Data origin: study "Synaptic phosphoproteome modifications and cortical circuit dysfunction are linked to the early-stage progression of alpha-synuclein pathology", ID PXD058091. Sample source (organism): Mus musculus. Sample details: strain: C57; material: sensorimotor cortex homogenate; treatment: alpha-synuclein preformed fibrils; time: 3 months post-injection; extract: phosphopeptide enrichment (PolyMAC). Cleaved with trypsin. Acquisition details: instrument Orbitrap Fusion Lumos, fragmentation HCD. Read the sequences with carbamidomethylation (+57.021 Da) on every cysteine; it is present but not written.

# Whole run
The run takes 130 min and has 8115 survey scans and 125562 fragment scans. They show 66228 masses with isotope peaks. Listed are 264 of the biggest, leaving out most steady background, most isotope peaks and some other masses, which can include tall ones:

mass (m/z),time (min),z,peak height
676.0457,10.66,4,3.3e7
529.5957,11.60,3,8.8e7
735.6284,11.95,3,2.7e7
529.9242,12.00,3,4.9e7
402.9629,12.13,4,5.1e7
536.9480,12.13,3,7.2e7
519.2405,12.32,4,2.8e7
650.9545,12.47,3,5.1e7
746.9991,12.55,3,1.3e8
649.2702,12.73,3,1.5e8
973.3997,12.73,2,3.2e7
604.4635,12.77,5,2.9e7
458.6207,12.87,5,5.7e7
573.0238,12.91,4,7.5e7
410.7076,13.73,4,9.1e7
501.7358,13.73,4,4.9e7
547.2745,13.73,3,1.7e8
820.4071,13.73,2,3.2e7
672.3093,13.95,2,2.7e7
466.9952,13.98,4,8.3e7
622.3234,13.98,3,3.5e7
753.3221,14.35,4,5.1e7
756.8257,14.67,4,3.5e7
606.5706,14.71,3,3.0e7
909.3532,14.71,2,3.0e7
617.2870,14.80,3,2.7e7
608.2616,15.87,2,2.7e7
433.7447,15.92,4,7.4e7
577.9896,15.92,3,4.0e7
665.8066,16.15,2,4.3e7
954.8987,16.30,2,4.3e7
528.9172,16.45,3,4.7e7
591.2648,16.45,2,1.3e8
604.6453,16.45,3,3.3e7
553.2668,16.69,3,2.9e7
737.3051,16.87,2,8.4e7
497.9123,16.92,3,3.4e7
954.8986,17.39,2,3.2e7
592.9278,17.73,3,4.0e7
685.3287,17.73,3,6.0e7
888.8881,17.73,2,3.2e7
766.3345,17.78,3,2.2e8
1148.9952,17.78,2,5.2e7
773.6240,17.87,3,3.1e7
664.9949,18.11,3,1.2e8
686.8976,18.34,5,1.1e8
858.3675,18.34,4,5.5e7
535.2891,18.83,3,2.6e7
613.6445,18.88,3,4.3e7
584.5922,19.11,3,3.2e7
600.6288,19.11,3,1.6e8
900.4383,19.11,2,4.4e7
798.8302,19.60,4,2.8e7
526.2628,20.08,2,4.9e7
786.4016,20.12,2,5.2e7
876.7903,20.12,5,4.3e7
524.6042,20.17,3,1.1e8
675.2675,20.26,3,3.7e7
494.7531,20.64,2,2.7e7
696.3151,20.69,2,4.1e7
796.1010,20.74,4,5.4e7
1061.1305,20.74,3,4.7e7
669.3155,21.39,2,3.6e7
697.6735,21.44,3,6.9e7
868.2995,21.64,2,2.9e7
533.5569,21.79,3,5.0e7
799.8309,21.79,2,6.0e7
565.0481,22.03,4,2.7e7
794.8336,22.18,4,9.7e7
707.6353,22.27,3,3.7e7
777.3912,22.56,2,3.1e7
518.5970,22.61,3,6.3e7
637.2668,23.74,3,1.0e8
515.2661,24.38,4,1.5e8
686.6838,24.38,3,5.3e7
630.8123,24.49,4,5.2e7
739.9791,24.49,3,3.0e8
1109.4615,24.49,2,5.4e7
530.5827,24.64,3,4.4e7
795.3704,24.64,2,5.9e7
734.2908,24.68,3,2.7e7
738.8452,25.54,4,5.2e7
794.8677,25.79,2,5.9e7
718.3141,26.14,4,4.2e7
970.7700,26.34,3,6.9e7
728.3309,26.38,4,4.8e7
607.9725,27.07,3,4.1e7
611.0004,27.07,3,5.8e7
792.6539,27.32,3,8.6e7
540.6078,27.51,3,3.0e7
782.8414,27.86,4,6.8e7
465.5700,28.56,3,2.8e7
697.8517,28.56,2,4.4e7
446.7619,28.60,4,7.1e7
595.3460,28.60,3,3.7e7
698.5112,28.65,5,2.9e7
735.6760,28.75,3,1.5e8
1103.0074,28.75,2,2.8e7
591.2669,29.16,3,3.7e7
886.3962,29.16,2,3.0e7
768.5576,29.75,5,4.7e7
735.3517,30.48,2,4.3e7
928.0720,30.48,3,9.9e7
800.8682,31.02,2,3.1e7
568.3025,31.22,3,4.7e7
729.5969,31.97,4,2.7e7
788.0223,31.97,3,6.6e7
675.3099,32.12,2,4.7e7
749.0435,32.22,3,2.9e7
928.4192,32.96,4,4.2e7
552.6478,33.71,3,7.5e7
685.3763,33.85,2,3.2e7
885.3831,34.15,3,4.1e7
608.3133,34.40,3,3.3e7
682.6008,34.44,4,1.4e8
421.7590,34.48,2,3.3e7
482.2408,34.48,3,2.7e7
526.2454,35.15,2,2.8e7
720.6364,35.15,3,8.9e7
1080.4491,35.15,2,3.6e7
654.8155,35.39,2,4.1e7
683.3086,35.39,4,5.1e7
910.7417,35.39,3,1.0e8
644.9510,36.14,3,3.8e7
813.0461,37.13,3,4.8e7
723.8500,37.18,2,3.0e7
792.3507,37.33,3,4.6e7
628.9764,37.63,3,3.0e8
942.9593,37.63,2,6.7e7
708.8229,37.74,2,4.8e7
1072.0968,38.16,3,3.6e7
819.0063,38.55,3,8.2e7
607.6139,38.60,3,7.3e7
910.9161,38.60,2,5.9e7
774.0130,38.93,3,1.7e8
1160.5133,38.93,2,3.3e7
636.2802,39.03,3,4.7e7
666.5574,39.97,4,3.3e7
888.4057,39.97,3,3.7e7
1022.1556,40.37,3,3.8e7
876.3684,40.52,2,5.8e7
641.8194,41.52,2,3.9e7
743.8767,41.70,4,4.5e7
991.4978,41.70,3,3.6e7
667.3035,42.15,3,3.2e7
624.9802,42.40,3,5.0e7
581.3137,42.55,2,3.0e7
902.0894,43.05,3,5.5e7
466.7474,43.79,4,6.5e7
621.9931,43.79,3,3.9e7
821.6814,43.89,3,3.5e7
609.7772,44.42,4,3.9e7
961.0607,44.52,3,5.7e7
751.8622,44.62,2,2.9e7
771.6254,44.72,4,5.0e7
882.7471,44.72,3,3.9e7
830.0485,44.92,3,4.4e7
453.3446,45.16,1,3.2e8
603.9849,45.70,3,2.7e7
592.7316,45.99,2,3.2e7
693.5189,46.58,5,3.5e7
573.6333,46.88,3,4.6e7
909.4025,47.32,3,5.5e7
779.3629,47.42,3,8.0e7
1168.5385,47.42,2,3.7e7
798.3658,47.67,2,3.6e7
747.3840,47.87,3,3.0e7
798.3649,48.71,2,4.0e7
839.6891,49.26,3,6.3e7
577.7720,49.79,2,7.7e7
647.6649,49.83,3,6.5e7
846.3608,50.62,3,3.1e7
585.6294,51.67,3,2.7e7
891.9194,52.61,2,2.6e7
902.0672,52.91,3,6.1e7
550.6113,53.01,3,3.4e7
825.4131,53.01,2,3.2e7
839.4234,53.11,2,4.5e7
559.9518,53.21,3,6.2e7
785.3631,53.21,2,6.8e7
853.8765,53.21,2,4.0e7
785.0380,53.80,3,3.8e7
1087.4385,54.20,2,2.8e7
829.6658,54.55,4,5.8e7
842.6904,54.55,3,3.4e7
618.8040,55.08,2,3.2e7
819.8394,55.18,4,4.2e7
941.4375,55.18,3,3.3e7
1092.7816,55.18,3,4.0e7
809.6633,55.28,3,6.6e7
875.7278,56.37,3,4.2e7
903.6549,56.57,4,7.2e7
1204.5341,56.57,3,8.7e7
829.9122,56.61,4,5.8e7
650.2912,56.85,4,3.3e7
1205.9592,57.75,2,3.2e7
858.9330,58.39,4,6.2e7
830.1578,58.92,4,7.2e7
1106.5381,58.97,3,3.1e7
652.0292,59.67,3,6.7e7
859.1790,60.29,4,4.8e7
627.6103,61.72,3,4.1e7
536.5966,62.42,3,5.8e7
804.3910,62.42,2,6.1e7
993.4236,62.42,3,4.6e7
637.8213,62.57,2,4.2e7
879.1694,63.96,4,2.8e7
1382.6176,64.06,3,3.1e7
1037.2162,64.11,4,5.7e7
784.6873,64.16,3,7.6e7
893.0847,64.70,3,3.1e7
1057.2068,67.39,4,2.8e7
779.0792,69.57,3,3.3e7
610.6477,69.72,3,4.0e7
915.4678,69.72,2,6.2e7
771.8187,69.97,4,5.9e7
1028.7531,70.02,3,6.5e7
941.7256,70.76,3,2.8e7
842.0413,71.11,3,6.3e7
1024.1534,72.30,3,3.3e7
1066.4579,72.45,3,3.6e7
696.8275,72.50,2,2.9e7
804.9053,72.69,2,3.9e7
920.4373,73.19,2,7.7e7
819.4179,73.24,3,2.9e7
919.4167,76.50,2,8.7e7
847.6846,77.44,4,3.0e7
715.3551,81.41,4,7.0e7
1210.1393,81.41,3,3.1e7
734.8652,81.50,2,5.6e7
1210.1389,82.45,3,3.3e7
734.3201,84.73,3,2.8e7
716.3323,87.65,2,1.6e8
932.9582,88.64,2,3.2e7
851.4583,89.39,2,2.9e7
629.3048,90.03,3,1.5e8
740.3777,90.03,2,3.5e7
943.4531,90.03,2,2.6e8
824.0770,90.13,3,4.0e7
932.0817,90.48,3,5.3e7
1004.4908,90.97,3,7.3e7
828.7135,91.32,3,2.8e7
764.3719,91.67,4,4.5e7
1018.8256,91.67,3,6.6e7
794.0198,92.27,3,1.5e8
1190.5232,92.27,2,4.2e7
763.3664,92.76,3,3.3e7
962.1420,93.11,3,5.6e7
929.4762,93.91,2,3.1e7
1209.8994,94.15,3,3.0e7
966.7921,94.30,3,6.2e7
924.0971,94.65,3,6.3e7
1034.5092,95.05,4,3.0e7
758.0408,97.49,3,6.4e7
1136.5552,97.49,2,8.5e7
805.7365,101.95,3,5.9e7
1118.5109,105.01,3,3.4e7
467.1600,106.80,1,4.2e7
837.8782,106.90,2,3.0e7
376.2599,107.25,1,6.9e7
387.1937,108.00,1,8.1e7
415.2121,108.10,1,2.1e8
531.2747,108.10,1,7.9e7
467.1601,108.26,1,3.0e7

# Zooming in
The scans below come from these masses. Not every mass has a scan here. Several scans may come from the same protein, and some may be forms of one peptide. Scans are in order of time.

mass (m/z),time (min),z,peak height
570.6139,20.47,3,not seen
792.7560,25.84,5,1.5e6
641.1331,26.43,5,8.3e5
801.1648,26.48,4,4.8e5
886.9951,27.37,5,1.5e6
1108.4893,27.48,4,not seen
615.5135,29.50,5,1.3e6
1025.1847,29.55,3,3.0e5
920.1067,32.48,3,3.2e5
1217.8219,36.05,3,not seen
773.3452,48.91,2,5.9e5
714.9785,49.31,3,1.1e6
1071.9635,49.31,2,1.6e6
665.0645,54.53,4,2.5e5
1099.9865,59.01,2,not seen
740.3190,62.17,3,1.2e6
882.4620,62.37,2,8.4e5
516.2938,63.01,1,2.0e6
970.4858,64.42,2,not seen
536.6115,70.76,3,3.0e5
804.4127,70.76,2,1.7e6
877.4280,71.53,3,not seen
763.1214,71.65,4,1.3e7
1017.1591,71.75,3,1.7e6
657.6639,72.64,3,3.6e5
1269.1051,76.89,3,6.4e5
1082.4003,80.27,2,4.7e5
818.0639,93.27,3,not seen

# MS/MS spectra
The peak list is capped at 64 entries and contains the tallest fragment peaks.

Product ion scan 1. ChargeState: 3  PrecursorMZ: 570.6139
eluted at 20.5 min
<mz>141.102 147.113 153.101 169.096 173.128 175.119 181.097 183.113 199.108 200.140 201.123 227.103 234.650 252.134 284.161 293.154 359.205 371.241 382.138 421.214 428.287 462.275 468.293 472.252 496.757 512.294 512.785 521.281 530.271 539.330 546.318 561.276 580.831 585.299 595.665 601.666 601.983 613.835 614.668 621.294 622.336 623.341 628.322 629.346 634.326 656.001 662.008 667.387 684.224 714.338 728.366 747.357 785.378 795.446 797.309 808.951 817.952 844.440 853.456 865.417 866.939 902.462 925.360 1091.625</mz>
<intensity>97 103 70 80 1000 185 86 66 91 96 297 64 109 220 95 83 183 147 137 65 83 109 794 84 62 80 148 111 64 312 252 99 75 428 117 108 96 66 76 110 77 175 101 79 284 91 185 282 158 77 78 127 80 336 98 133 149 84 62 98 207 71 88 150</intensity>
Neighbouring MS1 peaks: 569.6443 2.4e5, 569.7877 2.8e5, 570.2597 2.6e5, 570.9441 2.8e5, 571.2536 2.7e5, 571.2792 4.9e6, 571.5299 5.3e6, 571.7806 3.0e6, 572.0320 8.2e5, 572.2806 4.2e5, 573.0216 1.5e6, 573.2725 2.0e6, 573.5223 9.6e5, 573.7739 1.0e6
Hits:
#1 QTGAVQEQPEPWSPR [55%]
#2 SKEEQELHDIHSTR at M+1 [15%]
#3 something unlisted [30%]
Protein: Gametogenetin (Ggn, G5E8M4), if the peptide is right
Annotated peaks (top candidate):
m/z 175.119: y1
m/z 359.205: y3
m/z 585.299: b6
m/z 714.338: b7

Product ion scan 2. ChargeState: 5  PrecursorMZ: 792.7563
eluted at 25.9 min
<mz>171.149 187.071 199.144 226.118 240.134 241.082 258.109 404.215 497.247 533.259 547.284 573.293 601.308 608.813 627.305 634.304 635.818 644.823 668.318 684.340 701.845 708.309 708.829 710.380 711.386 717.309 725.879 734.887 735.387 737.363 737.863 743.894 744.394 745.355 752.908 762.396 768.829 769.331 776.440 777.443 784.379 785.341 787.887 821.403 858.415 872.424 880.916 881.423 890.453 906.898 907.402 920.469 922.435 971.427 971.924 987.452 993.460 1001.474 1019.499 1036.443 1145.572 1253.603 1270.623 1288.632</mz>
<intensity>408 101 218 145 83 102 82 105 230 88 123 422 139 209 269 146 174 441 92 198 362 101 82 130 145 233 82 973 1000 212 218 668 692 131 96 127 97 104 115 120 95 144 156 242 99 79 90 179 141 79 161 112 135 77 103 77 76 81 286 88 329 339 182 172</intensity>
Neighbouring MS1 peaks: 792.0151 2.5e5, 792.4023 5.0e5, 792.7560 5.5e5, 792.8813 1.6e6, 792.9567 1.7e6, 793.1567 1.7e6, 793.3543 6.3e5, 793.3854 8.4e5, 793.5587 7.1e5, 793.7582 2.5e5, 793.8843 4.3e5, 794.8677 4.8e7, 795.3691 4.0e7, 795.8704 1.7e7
Hits:
#1 ERQT(+79.97)PERPTEEPGPQEEEGETAGEAPQVHHAATER [85%]
#2 something unlisted [15%]
Protein: Spectrin beta chain (Sptb, Q3UGX2)
Annotated peaks:
m/z 258.109: AGE internal
m/z 497.247: b4-H3PO4
m/z 547.284: y5
m/z 573.293: y10^2
m/z 608.813: y11^2
m/z 668.318: b11-H3PO4^2
m/z 684.340: y6
m/z 701.845: y13^2
m/z 717.309: b11^2
m/z 737.363: y14^2
m/z 737.863: y14^2 iso1
m/z 745.355: b13-H3PO4^2
m/z 785.341: b13-H2O^2
m/z 787.887: y15^2
m/z 821.403: y7
m/z 880.916: y17^2
m/z 881.423: y17^2 iso1
m/z 906.898: b15^2
m/z 907.402: b15^2 iso1
m/z 920.469: y8
m/z 922.435: b16-H3PO4^2
m/z 971.427: b16^2
m/z 971.924: b16^2 iso1
m/z 1145.572: y10

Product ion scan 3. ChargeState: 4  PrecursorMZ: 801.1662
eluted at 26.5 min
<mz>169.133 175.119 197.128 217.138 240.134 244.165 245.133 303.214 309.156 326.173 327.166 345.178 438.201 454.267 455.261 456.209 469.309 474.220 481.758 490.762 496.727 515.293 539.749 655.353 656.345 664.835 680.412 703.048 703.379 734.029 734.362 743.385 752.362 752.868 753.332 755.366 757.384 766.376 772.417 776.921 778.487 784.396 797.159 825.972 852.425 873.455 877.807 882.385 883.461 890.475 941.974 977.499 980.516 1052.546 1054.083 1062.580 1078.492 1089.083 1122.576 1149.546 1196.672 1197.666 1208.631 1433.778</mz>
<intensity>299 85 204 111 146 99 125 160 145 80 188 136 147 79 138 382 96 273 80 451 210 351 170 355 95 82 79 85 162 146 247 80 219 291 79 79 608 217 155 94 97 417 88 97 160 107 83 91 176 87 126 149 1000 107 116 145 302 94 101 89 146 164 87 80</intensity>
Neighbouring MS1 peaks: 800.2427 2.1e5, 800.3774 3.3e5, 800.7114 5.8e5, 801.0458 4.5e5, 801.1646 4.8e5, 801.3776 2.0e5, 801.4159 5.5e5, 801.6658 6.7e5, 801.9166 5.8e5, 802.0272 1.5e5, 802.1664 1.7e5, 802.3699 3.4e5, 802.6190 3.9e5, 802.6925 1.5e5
Hits:
#1 ESKEPTQKPSPHPVKPLTAAPVEAS(+79.97)PDRK [90%]
Protein: Rab11 family-interacting protein 5 (Rab11fip5, Q8R361)
Annotated peaks:
m/z 169.133: PV-CO internal
m/z 197.128: PV internal
m/z 240.134: AAP internal
m/z 303.214: y2
m/z 326.173: PVE internal
m/z 327.166: b3-H2O
m/z 345.178: b3
m/z 454.267: PLTAA internal
m/z 455.261: PTQK internal
m/z 456.209: b4-H2O
m/z 474.220: b4
m/z 490.762: y9-H3PO4^2
m/z 515.293: y4
m/z 539.749: y9^2
m/z 655.353: y6-H3PO4
m/z 664.835: b12-H2O^2
m/z 753.332: y6
m/z 757.384: y14-H2O^2
m/z 766.376: y14^2
m/z 784.396: y7-H3PO4
m/z 877.807: y24^3
m/z 882.385: y7
m/z 883.461: y8-H3PO4
m/z 980.516: y9-H3PO4
m/z 1054.083: b20-NH3^2
m/z 1062.580: b20^2
m/z 1078.492: y9
m/z 1122.576: y11-H3PO4
m/z 1149.546: y10
m/z 1433.778: y14-H3PO4

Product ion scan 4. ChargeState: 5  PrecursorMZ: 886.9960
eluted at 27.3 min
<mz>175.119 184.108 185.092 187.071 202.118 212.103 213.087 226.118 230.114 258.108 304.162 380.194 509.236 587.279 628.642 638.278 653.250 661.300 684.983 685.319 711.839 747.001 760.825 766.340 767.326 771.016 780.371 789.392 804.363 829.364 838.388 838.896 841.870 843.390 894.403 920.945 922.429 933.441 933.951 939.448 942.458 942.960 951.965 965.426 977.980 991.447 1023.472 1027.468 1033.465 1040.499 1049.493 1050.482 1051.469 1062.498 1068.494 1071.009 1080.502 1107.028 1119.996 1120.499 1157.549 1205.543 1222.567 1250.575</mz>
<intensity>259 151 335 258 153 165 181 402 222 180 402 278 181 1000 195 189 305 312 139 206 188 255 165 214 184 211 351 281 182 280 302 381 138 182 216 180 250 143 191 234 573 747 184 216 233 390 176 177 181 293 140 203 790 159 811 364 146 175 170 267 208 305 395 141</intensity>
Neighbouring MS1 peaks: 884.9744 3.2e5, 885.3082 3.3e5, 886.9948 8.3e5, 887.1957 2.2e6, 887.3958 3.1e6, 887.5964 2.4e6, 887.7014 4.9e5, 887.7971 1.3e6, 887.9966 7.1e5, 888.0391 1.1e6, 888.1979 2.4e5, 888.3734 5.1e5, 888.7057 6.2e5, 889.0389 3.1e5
Hits:
#1 QTPERPTEEPGPQEEEGETAGEAPQVHHAATERTS(+79.97)PGEER [75%]
#2 QTPERPTEEPGPQEEEGETAGEAPQVHHAATERT(+79.97)SPGEER [10%]
#3 QTPERPTEEPGPQEEEGETAGEAPQVHHAAT(+79.97)ERTSPGEER [5%]
Protein: Spectrin beta chain (Sptb, Q3UGX2)
Annotated peaks (top candidate):
m/z 175.119: y1
m/z 187.071: EG internal
m/z 202.118: a2
m/z 212.103: b2-H2O
m/z 213.087: b2-NH3
m/z 226.118: PQ internal
m/z 230.114: b2
m/z 258.108: QE internal
m/z 304.162: y2
m/z 380.194: PGPQ internal
m/z 509.236: PGPQE internal
m/z 587.279: y5
m/z 638.278: PGPQEE internal
m/z 661.300: y17^3
m/z 684.983: y18^3
m/z 685.319: y18^3 iso1
m/z 711.839: y13-H3PO4^2
m/z 747.001: y20^3
m/z 760.825: y13^2
m/z 780.371: y14-H3PO4^2
m/z 804.363: y22^3
m/z 829.364: y14^2
m/z 922.429: b8-NH3
m/z 939.448: b8
m/z 942.458: y17-H3PO4^2
m/z 942.960: y17-H3PO4^2 iso1
m/z 977.980: y18-H3PO4^2
m/z 991.447: y17^2
m/z 1040.499: a9
m/z 1050.482: b9-H2O
m/z 1051.469: b9-NH3
m/z 1068.494: b9
m/z 1071.009: y20-H3PO4^2
m/z 1119.996: y20^2
m/z 1120.499: y20^2 iso1
m/z 1205.543: b11-NH3
m/z 1222.567: b11

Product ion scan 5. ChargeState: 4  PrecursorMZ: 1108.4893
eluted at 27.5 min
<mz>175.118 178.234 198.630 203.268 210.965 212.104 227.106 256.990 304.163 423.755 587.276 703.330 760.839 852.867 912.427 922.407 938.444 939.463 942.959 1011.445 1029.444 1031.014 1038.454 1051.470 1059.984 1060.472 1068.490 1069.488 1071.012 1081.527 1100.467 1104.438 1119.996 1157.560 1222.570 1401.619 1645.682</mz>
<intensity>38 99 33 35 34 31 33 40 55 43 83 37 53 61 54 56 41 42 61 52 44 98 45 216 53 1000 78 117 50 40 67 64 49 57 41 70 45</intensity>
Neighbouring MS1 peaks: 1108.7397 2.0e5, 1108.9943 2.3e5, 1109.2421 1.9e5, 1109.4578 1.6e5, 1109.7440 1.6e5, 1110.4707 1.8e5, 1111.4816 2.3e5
Hits:
#1 QTPERPTEEPGPQEEEGETAGEAPQVHHAATERTS(+79.97)PGEER [50%]
#2 QTPERPTEEPGPQEEEGETAGEAPQVHHAATERT(+79.97)SPGEER [5%]
#3 something unlisted [45%]
Protein: Spectrin beta chain (Sptb, Q3UGX2), if the peptide is right
Annotated peaks (top candidate):
m/z 175.118: y1
m/z 212.104: b2-H2O
m/z 304.163: y2
m/z 587.276: y5
m/z 760.839: y13^2
m/z 939.463: b8
m/z 1011.445: y8
m/z 1051.470: b9-NH3
m/z 1068.490: b9
m/z 1071.012: y20-H3PO4^2
m/z 1119.996: y20^2
m/z 1222.570: b11

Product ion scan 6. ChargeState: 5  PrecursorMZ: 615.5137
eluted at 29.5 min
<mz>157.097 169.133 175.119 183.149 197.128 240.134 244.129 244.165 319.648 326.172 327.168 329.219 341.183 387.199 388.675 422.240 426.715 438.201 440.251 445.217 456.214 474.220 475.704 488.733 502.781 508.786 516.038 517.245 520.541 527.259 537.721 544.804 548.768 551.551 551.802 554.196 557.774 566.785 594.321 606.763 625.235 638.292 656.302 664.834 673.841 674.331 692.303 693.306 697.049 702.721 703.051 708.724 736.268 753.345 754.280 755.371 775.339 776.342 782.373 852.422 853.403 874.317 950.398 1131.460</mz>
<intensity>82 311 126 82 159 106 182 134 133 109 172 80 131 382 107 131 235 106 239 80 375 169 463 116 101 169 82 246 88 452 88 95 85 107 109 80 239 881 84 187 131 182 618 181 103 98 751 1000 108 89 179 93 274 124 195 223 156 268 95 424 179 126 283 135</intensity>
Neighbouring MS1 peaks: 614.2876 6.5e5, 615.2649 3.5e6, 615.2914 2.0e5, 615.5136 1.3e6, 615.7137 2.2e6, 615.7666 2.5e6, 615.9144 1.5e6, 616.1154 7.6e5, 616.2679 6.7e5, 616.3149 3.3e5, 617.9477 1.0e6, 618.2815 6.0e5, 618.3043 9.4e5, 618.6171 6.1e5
Relative to scan 3, the neutral mass is about 128.10 Da lighter. Shared peaks include scan 3's b4. Shifted by that mass, divided by the ion's charge: that scan's y4 to 387.199 (y3 here), y6 to 625.235 (y5 here), y7 to 754.280 (y6 here), y9 to 950.398 (y8 here), y9^2 to 475.704 (y8^2 here).
Hits:
#1 ESKEPTQKPSPHPVKPLTAAPVEAS(+79.97)PDR [90%]
Protein: Rab11 family-interacting protein 5 (Rab11fip5, Q8R361)
Annotated peaks:
m/z 175.119: y1
m/z 240.134: AAP internal
m/z 244.129: TAA internal
m/z 326.172: PVE internal
m/z 327.168: b3-H2O
m/z 341.183: TAAP internal
m/z 387.199: y3
m/z 426.715: y8-H3PO4^2
m/z 456.214: b4-H2O
m/z 474.220: b4
m/z 475.704: y8^2
m/z 527.259: y5-H3PO4
m/z 554.196: y4
m/z 625.235: y5
m/z 656.302: y6-H3PO4
m/z 664.834: b12-H2O^2
m/z 673.841: b12^2
m/z 708.724: b20^3
m/z 736.268: y6-H2O
m/z 754.280: y6
m/z 755.371: y7-H3PO4
m/z 782.373: b7-H2O
m/z 852.422: y8-H3PO4
m/z 950.398: y8

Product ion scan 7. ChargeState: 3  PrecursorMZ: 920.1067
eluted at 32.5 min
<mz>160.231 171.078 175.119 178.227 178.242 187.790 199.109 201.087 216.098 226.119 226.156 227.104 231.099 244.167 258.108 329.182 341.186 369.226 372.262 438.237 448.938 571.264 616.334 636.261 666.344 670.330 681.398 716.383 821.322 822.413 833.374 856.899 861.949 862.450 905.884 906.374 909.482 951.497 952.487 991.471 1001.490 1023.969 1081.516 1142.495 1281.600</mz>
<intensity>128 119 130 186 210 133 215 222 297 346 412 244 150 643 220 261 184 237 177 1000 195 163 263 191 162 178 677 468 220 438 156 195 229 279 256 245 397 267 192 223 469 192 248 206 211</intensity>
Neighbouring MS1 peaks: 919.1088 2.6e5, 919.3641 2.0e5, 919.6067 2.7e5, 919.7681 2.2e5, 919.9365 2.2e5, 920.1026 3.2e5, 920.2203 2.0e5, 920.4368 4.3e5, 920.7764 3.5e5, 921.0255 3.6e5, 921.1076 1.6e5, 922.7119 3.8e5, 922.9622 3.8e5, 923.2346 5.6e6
Hits:
#1 SGAILHSS(+79.97)PESTSHQLHPMPPDKPK [30%]
#2 SGAILHSSPESTS(+79.97)HQLHPMPPDKPK [20%]
#3 SGAILHS(+79.97)SPESTSHQLHPMPPDKPK [15%]
#4 SGAILHSSPES(+79.97)TSHQLHPMPPDKPK [15%]
#5 something unlisted [20%]
Protein: Leucine zipper putative tumor suppressor 1 (Lzts1, P60853), if the peptide is right
Annotated peaks (top candidate):
m/z 216.098: b3
m/z 226.156: y2-H2O
m/z 244.167: y2
m/z 329.182: b4
m/z 372.262: y3
m/z 438.237: PPDK internal
m/z 666.344: b7
m/z 681.398: y6
m/z 856.899: b16^2
m/z 909.482: y8

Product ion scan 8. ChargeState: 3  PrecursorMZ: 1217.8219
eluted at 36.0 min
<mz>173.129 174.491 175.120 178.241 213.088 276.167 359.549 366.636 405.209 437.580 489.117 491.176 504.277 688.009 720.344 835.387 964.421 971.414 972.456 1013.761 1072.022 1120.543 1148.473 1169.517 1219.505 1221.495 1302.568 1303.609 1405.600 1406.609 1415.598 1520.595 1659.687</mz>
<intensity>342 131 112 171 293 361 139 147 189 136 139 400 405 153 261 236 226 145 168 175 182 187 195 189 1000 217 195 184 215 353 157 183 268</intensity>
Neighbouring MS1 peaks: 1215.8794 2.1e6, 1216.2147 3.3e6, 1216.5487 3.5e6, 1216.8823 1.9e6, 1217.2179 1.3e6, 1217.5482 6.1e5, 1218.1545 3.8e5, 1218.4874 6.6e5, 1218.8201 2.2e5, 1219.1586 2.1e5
Hits:
#1 TVSTQHSTESQDNDQPDYDSVAS(+79.97)DEDTDVETR [90%]
Protein: ARF GTPase-activating protein GIT2 (Git2, Q9JLQ2)
Annotated peaks:
m/z 173.129: a2
m/z 175.120: y1
m/z 213.088: PD internal
m/z 276.167: y2
m/z 405.209: y3
m/z 491.176: PDYD internal
m/z 504.277: y4
m/z 720.344: y6
m/z 835.387: y7
m/z 964.421: y8
m/z 1148.473: y10-H3PO4
m/z 1169.517: b11-NH3
m/z 1219.505: y11-H3PO4
m/z 1405.600: y13-H3PO4
m/z 1406.609: y13-H3PO4 iso1
m/z 1415.598: b13

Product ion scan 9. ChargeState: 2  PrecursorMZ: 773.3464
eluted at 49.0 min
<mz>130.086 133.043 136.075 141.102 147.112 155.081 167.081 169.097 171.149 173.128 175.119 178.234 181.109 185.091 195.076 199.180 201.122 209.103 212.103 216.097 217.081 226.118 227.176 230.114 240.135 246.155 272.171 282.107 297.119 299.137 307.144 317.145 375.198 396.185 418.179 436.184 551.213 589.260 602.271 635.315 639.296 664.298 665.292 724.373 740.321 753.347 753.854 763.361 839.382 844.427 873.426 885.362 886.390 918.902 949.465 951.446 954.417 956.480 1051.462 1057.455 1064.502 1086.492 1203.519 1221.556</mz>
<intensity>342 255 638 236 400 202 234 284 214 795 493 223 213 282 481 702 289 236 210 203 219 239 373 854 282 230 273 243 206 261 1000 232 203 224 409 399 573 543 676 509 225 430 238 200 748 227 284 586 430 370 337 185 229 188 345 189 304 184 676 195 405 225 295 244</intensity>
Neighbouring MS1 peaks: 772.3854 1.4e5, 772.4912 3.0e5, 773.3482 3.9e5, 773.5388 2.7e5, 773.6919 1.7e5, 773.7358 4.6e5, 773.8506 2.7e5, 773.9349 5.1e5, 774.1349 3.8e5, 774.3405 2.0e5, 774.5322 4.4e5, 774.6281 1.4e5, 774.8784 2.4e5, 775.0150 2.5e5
Hits:
#1 LLTS(+79.97)PDVSYDEAR [85%]
#2 LLT(+79.97)SPDVSYDEAR [10%]
Protein: Spectrin beta chain (Sptb, Q3UGX2)
Annotated peaks (top candidate):
m/z 136.075: imm. Y
m/z 175.119: y1
m/z 199.180: a2
m/z 227.176: b2
m/z 246.155: y2
m/z 375.198: y3
m/z 740.321: y6
m/z 839.382: y7
m/z 954.417: y8
m/z 1051.462: y9

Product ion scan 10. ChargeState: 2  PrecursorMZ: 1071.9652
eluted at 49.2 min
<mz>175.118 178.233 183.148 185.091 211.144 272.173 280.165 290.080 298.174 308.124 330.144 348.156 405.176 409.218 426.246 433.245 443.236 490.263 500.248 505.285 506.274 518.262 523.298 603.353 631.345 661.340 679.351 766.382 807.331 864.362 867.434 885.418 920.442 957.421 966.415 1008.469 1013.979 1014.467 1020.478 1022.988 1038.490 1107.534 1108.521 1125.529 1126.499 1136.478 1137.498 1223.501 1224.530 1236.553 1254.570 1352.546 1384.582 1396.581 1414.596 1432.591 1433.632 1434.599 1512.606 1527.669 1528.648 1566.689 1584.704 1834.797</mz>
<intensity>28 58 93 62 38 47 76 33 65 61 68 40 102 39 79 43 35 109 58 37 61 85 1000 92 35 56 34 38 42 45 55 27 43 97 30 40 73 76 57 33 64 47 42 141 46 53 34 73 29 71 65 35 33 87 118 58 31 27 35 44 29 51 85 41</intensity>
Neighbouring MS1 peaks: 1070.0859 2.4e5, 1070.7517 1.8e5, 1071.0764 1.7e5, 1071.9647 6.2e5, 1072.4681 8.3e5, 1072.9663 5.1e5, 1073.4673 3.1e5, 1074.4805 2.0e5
Hits:
#1 LPSYGLCESGNTSSS(+79.97)PPGPR [85%]
#2 LPSYGLCESGNTS(+79.97)SSPPGPR [10%]
#3 LPSYGLCESGNTSS(+79.97)SPPGPR [5%]
Protein: Calcium-binding and coiled-coil domain-containing protein 1 (Calcoco1, Q8CGU1)
Annotated peaks (top candidate):
m/z 175.118: y1
m/z 183.148: a2
m/z 185.091: PS internal
m/z 211.144: b2
m/z 272.173: y2
m/z 280.165: b3-H2O
m/z 290.080: CE internal
m/z 298.174: b3
m/z 308.124: SYG internal
m/z 330.144: PSY-H2O internal
m/z 348.156: PSY internal
m/z 405.176: PSYG internal
m/z 409.218: y4-NH3
m/z 426.246: y4
m/z 490.263: a5
m/z 500.248: b5-H2O
m/z 506.274: y5-NH3
m/z 518.262: b5
m/z 523.298: y5
m/z 603.353: a6
m/z 631.345: b6
m/z 679.351: y7-H3PO4
m/z 766.382: y8-H3PO4
m/z 864.362: y8
m/z 867.434: y9-H3PO4
m/z 1038.490: y11-H3PO4
m/z 1125.529: y12-H3PO4
m/z 1136.478: y11
m/z 1223.501: y12
m/z 1254.570: y13-H3PO4
m/z 1352.546: y13
m/z 1414.596: y14-H3PO4
m/z 1527.669: y15-H3PO4
m/z 1584.704: y16-H3PO4
m/z 1834.797: y18-H3PO4

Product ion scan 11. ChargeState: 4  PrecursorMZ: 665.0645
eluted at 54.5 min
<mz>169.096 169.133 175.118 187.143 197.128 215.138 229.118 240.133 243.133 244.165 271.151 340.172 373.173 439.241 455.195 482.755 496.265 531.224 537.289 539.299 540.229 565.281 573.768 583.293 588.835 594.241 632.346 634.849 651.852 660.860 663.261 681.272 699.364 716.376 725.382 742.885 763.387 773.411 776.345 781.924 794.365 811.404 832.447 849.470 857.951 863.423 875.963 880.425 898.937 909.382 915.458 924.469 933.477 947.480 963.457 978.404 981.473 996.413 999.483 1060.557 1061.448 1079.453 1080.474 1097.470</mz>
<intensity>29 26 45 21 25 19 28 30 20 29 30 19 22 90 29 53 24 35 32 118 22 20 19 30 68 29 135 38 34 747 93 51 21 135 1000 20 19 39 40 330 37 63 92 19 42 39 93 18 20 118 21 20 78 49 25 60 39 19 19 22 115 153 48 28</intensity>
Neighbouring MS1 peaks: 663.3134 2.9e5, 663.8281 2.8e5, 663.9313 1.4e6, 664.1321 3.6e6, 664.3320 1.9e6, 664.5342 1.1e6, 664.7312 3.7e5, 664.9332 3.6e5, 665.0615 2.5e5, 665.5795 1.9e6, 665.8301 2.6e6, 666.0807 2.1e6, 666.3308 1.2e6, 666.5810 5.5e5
Hits:
#1 RLLYGCAGS(+79.97)DSECSAVGRPVPLGR [80%]
#2 RLLYGCAGSDS(+79.97)ECSAVGRPVPLGR [5%]
#3 something unlisted [15%]
Protein: Dapper homolog 3 (Dact3, Q0PHV7)
Annotated peaks (top candidate):
m/z 175.118: y1
m/z 634.849: y12^2
m/z 699.364: y13^2
m/z 742.885: y14^2
m/z 763.387: b6
m/z 863.423: y17-H3PO4^2
m/z 898.937: y18-H3PO4^2

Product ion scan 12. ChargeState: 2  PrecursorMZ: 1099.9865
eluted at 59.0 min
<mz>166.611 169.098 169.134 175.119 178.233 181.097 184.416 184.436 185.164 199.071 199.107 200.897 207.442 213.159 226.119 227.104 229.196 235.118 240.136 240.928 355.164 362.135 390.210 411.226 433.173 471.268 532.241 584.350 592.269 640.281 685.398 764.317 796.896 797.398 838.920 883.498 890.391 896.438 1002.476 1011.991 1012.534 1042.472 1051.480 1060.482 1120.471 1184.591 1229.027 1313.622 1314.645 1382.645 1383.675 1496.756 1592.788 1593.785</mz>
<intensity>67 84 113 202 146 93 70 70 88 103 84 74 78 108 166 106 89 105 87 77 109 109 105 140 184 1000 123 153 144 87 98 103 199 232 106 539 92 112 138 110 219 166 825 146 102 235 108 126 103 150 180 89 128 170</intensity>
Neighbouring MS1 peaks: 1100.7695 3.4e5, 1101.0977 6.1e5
Hits:
#1 VLDT(+79.97)PLS(+79.97)EGDEPTTLPAQR [99%]
Protein: Spectrin beta chain (Sptb, Q3UGX2)
Annotated peaks:
m/z 175.119: y1
m/z 185.164: a2
m/z 213.159: b2
m/z 411.226: b4-H3PO4
m/z 471.268: y4
m/z 584.350: y5
m/z 685.398: y6
m/z 796.896: y15-H3PO4^2
m/z 797.398: y15-H3PO4^2 iso1
m/z 883.498: y8
m/z 1012.534: y9
m/z 1184.591: y11
m/z 1313.622: y12
m/z 1382.645: y13-H3PO4
m/z 1592.788: y15-H3PO4
m/z 1593.785: y15-H3PO4 iso1

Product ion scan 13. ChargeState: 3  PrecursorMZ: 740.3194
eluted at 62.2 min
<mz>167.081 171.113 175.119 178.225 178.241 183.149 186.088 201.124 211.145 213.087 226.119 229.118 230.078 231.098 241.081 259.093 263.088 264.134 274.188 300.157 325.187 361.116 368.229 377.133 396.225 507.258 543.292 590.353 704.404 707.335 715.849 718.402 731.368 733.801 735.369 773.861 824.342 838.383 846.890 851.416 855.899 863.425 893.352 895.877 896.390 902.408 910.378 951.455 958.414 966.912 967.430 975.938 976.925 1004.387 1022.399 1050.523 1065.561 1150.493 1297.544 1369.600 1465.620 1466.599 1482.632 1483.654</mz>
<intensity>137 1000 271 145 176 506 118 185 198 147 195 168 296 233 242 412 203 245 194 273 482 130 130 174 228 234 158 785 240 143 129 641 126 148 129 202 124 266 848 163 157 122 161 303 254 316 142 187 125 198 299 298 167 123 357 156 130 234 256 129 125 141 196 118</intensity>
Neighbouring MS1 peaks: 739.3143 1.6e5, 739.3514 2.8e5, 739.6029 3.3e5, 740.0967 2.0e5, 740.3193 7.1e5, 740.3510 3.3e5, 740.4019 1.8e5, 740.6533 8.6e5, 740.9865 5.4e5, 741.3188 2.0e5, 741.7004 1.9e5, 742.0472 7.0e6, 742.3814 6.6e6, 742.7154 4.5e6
Hits:
#1 AVEEPLNAFKES(+79.97)KGMMNDE [99%]
Protein: Leukocyte surface antigen CD47 (Cd47, A0A2R8W6P0)
Annotated peaks:
m/z 171.113: b2
m/z 263.088: y2
m/z 300.157: b3
m/z 325.187: PLN internal
m/z 377.133: y3
m/z 396.225: PLNA internal
m/z 543.292: PLNAF internal
m/z 733.801: y12^2
m/z 735.369: b7-H2O
m/z 824.342: y7
m/z 846.890: y15-H3PO4^2
m/z 893.352: y8-H3PO4
m/z 895.877: y15^2
m/z 975.938: y17-H3PO4^2
m/z 1022.399: y9-H3PO4
m/z 1150.493: y10-H3PO4
m/z 1297.544: y11-H3PO4
m/z 1466.599: y12
m/z 1482.632: y13-H3PO4

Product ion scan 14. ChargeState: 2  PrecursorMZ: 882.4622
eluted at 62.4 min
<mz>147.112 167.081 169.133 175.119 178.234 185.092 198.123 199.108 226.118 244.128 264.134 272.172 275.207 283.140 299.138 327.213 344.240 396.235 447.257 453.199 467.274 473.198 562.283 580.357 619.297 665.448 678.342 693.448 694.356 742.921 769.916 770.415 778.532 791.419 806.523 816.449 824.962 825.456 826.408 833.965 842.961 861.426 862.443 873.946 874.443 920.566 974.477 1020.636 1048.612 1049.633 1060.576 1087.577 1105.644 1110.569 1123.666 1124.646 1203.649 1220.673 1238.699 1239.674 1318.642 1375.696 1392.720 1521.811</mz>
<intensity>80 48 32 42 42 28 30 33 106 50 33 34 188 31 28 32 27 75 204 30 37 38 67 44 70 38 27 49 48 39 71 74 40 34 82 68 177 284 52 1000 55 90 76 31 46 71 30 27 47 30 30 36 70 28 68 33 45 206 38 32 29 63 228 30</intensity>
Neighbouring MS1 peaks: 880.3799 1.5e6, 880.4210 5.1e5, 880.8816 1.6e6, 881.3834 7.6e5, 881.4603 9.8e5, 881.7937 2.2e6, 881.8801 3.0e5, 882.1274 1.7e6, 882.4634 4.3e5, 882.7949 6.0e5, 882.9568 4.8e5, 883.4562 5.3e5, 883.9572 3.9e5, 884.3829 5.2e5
Hits:
#1 RGIS(+79.97)ALLLNQGNGDKK [99%]
Protein: Sodium/calcium exchanger 2 (Slc8a2, Q8K596)
Annotated peaks:
m/z 147.112: y1
m/z 275.207: y2
m/z 327.213: b3
m/z 396.235: b4-H3PO4
m/z 447.257: y4
m/z 467.274: b5-H3PO4
m/z 580.357: b6-H3PO4
m/z 678.342: b6
m/z 693.448: b7-H3PO4
m/z 791.419: b7
m/z 806.523: b8-H3PO4
m/z 873.946: prec-NH3^2
m/z 874.443: prec-NH3^2 iso1
m/z 920.566: b9-H3PO4
m/z 1048.612: b10-H3PO4
m/z 1105.644: b11-H3PO4

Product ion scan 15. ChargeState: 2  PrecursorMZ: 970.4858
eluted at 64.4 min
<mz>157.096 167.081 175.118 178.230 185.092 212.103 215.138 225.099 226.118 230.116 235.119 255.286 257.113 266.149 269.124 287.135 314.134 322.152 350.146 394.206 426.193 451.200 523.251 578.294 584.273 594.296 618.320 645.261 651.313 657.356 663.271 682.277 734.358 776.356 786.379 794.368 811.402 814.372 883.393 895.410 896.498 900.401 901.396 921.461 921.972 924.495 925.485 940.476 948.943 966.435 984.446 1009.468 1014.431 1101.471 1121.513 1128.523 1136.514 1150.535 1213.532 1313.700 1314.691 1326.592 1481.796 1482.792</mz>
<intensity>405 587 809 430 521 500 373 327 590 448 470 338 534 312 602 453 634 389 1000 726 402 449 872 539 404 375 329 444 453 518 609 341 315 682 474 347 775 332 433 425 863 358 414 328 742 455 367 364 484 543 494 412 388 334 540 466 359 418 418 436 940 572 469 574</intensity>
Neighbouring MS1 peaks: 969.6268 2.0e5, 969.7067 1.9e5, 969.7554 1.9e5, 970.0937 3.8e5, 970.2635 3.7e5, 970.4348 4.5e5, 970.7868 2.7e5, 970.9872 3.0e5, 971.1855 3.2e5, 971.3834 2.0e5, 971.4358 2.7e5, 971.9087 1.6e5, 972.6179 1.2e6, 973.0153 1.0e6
Hits: no confident match

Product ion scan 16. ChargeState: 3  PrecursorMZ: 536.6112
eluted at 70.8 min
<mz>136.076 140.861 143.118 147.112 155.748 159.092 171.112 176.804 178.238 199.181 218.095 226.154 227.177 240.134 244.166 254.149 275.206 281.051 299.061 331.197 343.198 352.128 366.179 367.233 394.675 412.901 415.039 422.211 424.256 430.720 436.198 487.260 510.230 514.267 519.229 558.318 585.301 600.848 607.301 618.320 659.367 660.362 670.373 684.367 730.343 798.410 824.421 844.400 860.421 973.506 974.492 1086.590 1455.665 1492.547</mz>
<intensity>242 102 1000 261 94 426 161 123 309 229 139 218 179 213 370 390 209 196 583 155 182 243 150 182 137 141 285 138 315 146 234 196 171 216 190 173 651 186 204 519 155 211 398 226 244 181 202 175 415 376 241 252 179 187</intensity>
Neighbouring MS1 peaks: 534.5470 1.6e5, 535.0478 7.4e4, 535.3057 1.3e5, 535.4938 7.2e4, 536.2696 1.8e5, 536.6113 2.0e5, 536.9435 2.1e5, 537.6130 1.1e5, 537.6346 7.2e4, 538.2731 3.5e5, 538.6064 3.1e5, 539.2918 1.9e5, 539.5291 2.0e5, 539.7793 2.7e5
Against scan 14, the neutral mass is about 156.10 Da lighter. The peaks in common include that scan's y1 and y2. Shifted by that mass: that scan's b3 to 171.112 (b2 here).
Hits:
#1 GIS(+79.97)ALLLNQGNGDKK [99%]
Protein: Sodium/calcium exchanger 2 (Slc8a2, Q8K596)
Annotated peaks:
m/z 143.118: a2
m/z 147.112: y1
m/z 171.112: b2
m/z 240.134: b3-H3PO4
m/z 275.206: y2
m/z 352.128: IS(+79.97)A internal
m/z 424.256: b5-H3PO4
m/z 487.260: y9^2
m/z 618.320: y6
m/z 670.373: y13-H3PO4^2
m/z 860.421: y8
m/z 973.506: y9
m/z 1086.590: y10

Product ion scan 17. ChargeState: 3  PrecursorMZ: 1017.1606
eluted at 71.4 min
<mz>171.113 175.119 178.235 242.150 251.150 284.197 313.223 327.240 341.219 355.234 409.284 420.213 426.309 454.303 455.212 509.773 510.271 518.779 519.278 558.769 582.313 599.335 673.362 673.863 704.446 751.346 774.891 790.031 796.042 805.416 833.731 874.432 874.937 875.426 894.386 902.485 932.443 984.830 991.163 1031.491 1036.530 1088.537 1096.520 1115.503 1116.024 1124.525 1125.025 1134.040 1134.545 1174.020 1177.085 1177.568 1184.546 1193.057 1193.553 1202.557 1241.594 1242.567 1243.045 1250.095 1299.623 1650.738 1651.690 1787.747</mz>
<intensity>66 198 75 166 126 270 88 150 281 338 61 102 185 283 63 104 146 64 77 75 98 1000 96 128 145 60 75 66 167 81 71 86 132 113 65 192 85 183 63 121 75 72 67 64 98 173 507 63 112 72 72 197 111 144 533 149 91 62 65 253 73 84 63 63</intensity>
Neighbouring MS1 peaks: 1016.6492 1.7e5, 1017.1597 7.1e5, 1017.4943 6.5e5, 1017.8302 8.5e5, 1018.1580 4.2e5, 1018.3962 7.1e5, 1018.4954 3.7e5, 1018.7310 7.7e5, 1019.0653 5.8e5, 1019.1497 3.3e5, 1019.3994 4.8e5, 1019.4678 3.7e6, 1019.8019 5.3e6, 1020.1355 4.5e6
Hits:
#1 LGIAVIHGEAQDAESDLVDGRHS(+79.97)PPMVR [85%]
#2 something unlisted [15%]
Protein: Phosphoribosyl pyrophosphate synthase-associated protein 2 (Prpsap2, Q8R574)
Annotated peaks:
m/z 171.113: b2
m/z 175.119: y1
m/z 242.150: GIA internal
m/z 284.197: b3
m/z 327.240: a4
m/z 341.219: GIAV internal
m/z 355.234: b4
m/z 426.309: a5
m/z 454.303: b5
m/z 509.773: y9-H3PO4^2
m/z 582.313: y5-NH3
m/z 599.335: y5
m/z 673.362: y12-H3PO4^2
m/z 673.863: y12-H3PO4^2 iso1
m/z 704.446: b7
m/z 805.416: y7-H3PO4
m/z 874.432: y16-H3PO4^2
m/z 874.937: y16-H3PO4^2 iso1
m/z 1031.491: y19-H3PO4^2
m/z 1124.525: y21-H3PO4^2
m/z 1177.085: b23-H3PO4^2
m/z 1193.057: y22-H3PO4^2

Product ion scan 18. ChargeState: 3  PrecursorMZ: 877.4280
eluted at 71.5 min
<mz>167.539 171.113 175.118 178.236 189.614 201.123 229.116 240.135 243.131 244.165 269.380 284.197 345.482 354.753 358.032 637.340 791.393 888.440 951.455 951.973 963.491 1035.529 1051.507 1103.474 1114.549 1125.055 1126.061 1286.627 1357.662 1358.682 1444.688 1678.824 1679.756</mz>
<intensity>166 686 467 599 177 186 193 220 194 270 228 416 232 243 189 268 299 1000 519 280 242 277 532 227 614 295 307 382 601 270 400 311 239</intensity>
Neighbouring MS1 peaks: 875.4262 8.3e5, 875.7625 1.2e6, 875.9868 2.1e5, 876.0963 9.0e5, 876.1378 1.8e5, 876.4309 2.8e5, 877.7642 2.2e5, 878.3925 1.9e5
Hits:
#1 AVLFTVGS(+79.97)PPHSATAPTCTHMVLR [99%]
Protein: Serine/threonine-protein kinase ULK2 (Ulk2, Q9QY01)
Annotated peaks:
m/z 171.113: b2
m/z 175.118: y1
m/z 201.123: TV internal
m/z 284.197: b3
m/z 791.393: y14^2
m/z 888.440: y16^2
m/z 951.455: y18-H3PO4^2
m/z 1051.507: y20-H3PO4^2
m/z 1114.549: y9
m/z 1125.055: y21-H3PO4^2
m/z 1286.627: y11
m/z 1357.662: y12
m/z 1444.688: y13
m/z 1678.824: y15

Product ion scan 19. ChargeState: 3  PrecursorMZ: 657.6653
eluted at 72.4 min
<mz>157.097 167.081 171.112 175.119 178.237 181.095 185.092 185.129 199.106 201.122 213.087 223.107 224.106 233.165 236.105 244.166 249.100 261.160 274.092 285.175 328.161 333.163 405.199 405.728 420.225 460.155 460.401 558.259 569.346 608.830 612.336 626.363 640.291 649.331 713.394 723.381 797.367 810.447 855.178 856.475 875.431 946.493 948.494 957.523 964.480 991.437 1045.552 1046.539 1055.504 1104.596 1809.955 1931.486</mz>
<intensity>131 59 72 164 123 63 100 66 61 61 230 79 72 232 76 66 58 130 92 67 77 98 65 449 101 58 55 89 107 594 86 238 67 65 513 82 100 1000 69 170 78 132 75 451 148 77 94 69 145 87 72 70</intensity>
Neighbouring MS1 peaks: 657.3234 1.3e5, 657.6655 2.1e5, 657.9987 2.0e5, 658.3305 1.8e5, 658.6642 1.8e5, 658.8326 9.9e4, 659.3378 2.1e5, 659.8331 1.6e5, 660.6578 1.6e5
Hits:
#1 LFGASS(+79.97)PPPGAVPSGPPLSR [70%]
#2 LFGAS(+79.97)SPPPGAVPSGPPLSR [20%]
Protein: Transmembrane protein 151A (Tmem151a, Q6GQT5)
Annotated peaks (top candidate):
m/z 157.097: PS-CO internal
m/z 167.081: PS-H2O internal
m/z 171.112: AV internal
m/z 175.119: y1
m/z 185.092: PS internal
m/z 201.122: LS internal
m/z 233.165: a2
m/z 261.160: b2
m/z 285.175: y5^2
m/z 405.728: y8^2
m/z 420.225: PPPGA internal
m/z 569.346: y5
m/z 626.363: y6
m/z 713.394: y7
m/z 810.447: y8
m/z 991.437: b10

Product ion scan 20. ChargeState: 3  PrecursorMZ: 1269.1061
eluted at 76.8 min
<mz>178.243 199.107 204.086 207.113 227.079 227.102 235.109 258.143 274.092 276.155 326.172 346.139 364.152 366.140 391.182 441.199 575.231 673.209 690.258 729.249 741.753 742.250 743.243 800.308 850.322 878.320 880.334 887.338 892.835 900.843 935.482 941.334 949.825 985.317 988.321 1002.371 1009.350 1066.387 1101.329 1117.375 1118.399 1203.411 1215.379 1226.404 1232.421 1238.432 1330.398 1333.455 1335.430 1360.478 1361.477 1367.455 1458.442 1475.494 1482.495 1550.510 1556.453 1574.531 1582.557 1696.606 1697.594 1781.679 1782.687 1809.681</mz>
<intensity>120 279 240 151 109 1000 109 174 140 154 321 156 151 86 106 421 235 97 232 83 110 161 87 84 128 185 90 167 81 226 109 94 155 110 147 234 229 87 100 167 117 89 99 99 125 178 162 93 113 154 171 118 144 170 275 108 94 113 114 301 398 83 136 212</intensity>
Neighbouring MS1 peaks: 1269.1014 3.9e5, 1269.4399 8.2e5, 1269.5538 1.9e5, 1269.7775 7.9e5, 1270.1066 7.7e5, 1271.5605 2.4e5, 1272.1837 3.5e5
Hits:
#1 FSEMMDHMGGDEDVDLPEVDGADDDS(+79.97)QDS(+79.97)DDEK [99%]
Protein: Prostaglandin E synthase 3 (Ptges3, Q9R0Q7)
Annotated peaks:
m/z 207.113: a2
m/z 235.109: b2
m/z 258.143: y2-H2O
m/z 276.155: y2
m/z 326.172: DLP internal
m/z 346.139: b3-H2O
m/z 364.152: b3
m/z 391.182: y3
m/z 441.199: PEVD internal
m/z 575.231: y5-H3PO4
m/z 673.209: y5
m/z 690.258: y6-H3PO4
m/z 741.753: b13^2
m/z 742.250: b13^2 iso1
m/z 850.322: a7
m/z 878.320: b7
m/z 949.825: y17-H3PO4^2
m/z 985.317: y8-H3PO4
m/z 1009.350: b8
m/z 1066.387: b9
m/z 1215.379: y10-H3PO4
m/z 1238.432: b11
m/z 1330.398: y11-H3PO4
m/z 1333.455: y23-NH3^2
m/z 1361.477: y24-H2O^2
m/z 1367.455: b12
m/z 1458.442: y13-H3PO4
m/z 1482.495: b13
m/z 1556.453: y13
m/z 1696.606: b15
m/z 1781.679: a16
m/z 1782.687: a16 iso1
m/z 1809.681: b16

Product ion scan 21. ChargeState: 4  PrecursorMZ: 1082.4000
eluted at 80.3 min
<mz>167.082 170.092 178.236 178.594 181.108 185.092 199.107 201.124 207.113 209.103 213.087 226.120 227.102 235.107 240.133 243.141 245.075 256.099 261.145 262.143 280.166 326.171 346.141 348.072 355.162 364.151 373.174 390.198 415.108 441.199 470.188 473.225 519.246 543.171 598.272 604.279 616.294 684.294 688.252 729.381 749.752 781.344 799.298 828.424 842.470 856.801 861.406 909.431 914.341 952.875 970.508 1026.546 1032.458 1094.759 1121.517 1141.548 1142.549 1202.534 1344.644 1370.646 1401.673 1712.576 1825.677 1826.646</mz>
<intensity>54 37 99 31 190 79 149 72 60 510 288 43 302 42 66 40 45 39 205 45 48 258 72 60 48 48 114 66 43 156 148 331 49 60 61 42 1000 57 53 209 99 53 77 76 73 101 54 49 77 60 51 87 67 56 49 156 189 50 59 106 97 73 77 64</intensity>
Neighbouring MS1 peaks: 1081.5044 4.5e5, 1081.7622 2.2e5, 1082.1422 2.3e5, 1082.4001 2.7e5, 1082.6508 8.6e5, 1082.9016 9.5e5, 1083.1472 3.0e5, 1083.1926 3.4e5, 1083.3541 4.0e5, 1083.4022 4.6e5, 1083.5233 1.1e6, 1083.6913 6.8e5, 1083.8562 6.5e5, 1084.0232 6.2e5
Hits:
#1 FSEMMDHM(+15.99)GGDEDVDLPEVDGADDDS(+79.97)QDSDDEKMPDLE [20%]
#2 FSEM(+15.99)MDHMGGDEDVDLPEVDGADDDSQDS(+79.97)DDEKMPDLE [15%]
#3 FSEMM(+15.99)DHMGGDEDVDLPEVDGADDDS(+79.97)QDSDDEKMPDLE [15%]
#4 FSEM(+15.99)MDHMGGDEDVDLPEVDGADDDS(+79.97)QDSDDEKMPDLE [10%]
#5 something unlisted [40%]
Protein: Prostaglandin E synthase 3 (Ptges3, Q9R0Q7), if the peptide is right
Annotated peaks (top candidate):
m/z 207.113: a2
m/z 235.107: b2
m/z 261.145: y2
m/z 346.141: b3-H2O
m/z 364.151: b3
m/z 473.225: y4
m/z 749.752: b13^2
m/z 856.801: b15^2
m/z 861.406: y7
m/z 1712.576: b15
m/z 1825.677: b16

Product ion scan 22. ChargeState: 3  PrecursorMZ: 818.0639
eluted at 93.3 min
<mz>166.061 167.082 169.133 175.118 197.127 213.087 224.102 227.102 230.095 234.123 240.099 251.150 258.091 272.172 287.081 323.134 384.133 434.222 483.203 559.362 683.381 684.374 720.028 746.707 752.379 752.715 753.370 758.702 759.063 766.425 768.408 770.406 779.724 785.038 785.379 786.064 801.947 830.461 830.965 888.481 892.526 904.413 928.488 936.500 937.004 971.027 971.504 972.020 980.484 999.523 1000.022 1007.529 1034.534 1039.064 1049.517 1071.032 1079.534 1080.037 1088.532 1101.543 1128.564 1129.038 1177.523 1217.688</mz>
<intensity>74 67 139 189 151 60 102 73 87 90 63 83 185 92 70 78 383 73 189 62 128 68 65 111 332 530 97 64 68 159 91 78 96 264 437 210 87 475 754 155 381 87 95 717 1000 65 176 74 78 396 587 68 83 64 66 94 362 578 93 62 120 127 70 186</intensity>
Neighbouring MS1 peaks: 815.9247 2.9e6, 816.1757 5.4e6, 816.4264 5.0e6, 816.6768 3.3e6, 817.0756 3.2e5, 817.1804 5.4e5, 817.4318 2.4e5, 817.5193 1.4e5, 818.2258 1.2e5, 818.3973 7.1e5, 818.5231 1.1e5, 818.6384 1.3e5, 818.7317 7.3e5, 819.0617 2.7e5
Hits:
#1 VPCGS(+79.97)PDGAASRPLDGYISALLR [99%]
Protein: Dapper homolog 3 (Dact3, Q0PHV7)
Annotated peaks:
m/z 169.133: a2
m/z 175.118: y1
m/z 197.127: b2
m/z 483.203: b5-H3PO4
m/z 559.362: y5
m/z 766.425: y14^2
m/z 785.038: y22^3
m/z 785.379: y22^3 iso1
m/z 801.947: y15^2
m/z 830.461: y16^2
m/z 830.965: y16^2 iso1
m/z 892.526: y8
m/z 936.500: y18^2
m/z 937.004: y18^2 iso1
m/z 971.027: y19-H3PO4^2
m/z 999.523: y20-H3PO4^2
m/z 1000.022: y20-H3PO4^2 iso1
m/z 1079.534: y21-H3PO4^2
m/z 1080.037: y21-H3PO4^2 iso1
m/z 1217.688: y11

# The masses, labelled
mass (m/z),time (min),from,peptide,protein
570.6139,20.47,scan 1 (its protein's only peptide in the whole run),QTGAVQEQPEPWSPR (uncertain),"Ggn, if the peptide is right (rests on one peptide)"
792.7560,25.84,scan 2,ERQT(+79.97)PERPTEEPGPQEEEGETAGEAPQVHHAATER,Sptb
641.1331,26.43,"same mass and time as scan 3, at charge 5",ESKEPTQKPSPHPVKPLTAAPVEAS(+79.97)PDRK,Rab11fip5
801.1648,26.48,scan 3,ESKEPTQKPSPHPVKPLTAAPVEAS(+79.97)PDRK,Rab11fip5
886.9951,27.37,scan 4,QTPERPTEEPGPQEEEGETAGEAPQVHHAATERTS(+79.97)PGEER (site uncertain),Sptb
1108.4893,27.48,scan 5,QTPERPTEEPGPQEEEGETAGEAPQVHHAATERTS(+79.97)PGEER (only a guess),"Sptb, if the peptide is right"
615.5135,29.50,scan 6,ESKEPTQKPSPHPVKPLTAAPVEAS(+79.97)PDR,Rab11fip5
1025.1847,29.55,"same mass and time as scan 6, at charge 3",ESKEPTQKPSPHPVKPLTAAPVEAS(+79.97)PDR,Rab11fip5
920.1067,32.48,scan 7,SGAILHSS(+79.97)PESTSHQLHPMPPDKPK (only a guess),"Lzts1, if the peptide is right"
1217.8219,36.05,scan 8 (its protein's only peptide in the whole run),TVSTQHSTESQDNDQPDYDSVAS(+79.97)DEDTDVETR,Git2 (rests on one peptide)
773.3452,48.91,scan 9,LLTS(+79.97)PDVSYDEAR (site uncertain),Sptb
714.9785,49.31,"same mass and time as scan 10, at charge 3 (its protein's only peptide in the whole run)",LPSYGLCESGNTSSS(+79.97)PPGPR (site uncertain),Calcoco1 (rests on one peptide)
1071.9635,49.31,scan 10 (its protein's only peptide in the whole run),LPSYGLCESGNTSSS(+79.97)PPGPR (site uncertain),Calcoco1 (rests on one peptide)
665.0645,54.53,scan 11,RLLYGCAGS(+79.97)DSECSAVGRPVPLGR (site uncertain),Dact3
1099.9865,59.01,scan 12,VLDT(+79.97)PLS(+79.97)EGDEPTTLPAQR,Sptb
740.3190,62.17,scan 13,AVEEPLNAFKES(+79.97)KGMMNDE,Cd47
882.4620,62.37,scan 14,RGIS(+79.97)ALLLNQGNGDKK,Slc8a2
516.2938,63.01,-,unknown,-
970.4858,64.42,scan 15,unknown,-
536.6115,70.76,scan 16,GIS(+79.97)ALLLNQGNGDKK,Slc8a2
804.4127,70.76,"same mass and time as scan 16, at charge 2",GIS(+79.97)ALLLNQGNGDKK,Slc8a2
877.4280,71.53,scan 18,AVLFTVGS(+79.97)PPHSATAPTCTHMVLR,Ulk2
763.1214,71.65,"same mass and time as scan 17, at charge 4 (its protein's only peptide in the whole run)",LGIAVIHGEAQDAESDLVDGRHS(+79.97)PPMVR,Prpsap2 (rests on one peptide)
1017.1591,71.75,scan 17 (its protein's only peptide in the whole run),LGIAVIHGEAQDAESDLVDGRHS(+79.97)PPMVR,Prpsap2 (rests on one peptide)
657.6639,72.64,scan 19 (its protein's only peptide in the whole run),LFGASS(+79.97)PPPGAVPSGPPLSR (site uncertain),Tmem151a (rests on one peptide)
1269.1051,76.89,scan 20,FSEMMDHMGGDEDVDLPEVDGADDDS(+79.97)QDS(+79.97)DDEK,Ptges3
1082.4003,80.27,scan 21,FSEMMDHM(+15.99)GGDEDVDLPEVDGADDDS(+79.97)QDSDDEKMPDLE (only a guess),"Ptges3, if the peptide is right"
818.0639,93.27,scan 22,VPCGS(+79.97)PDGAASRPLDGYISALLR,Dact3

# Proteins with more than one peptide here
- Scans 2, 4, 9 and 12: 4 peptides of Spectrin beta chain (Sptb, Q3UGX2). These scans cover residues 1294-1306, 2078-2119 and 2156-2174 of its 2329 residues. Scan 5 may belong here too.
- Scans 3 and 6: 2 peptides of Rab11 family-interacting protein 5 (Rab11fip5, Q8R361). These scans cover residues 506-534 of its 645 residues.
- Scans 11 and 22: 2 peptides of Dapper homolog 3 (Dact3, Q0PHV7). These scans cover residues 233-255 and 488-511 of its 610 residues.
- Scans 14 and 16: 2 peptides of Sodium/calcium exchanger 2 (Slc8a2, Q8K596). These scans cover residues 619-634 of its 921 residues.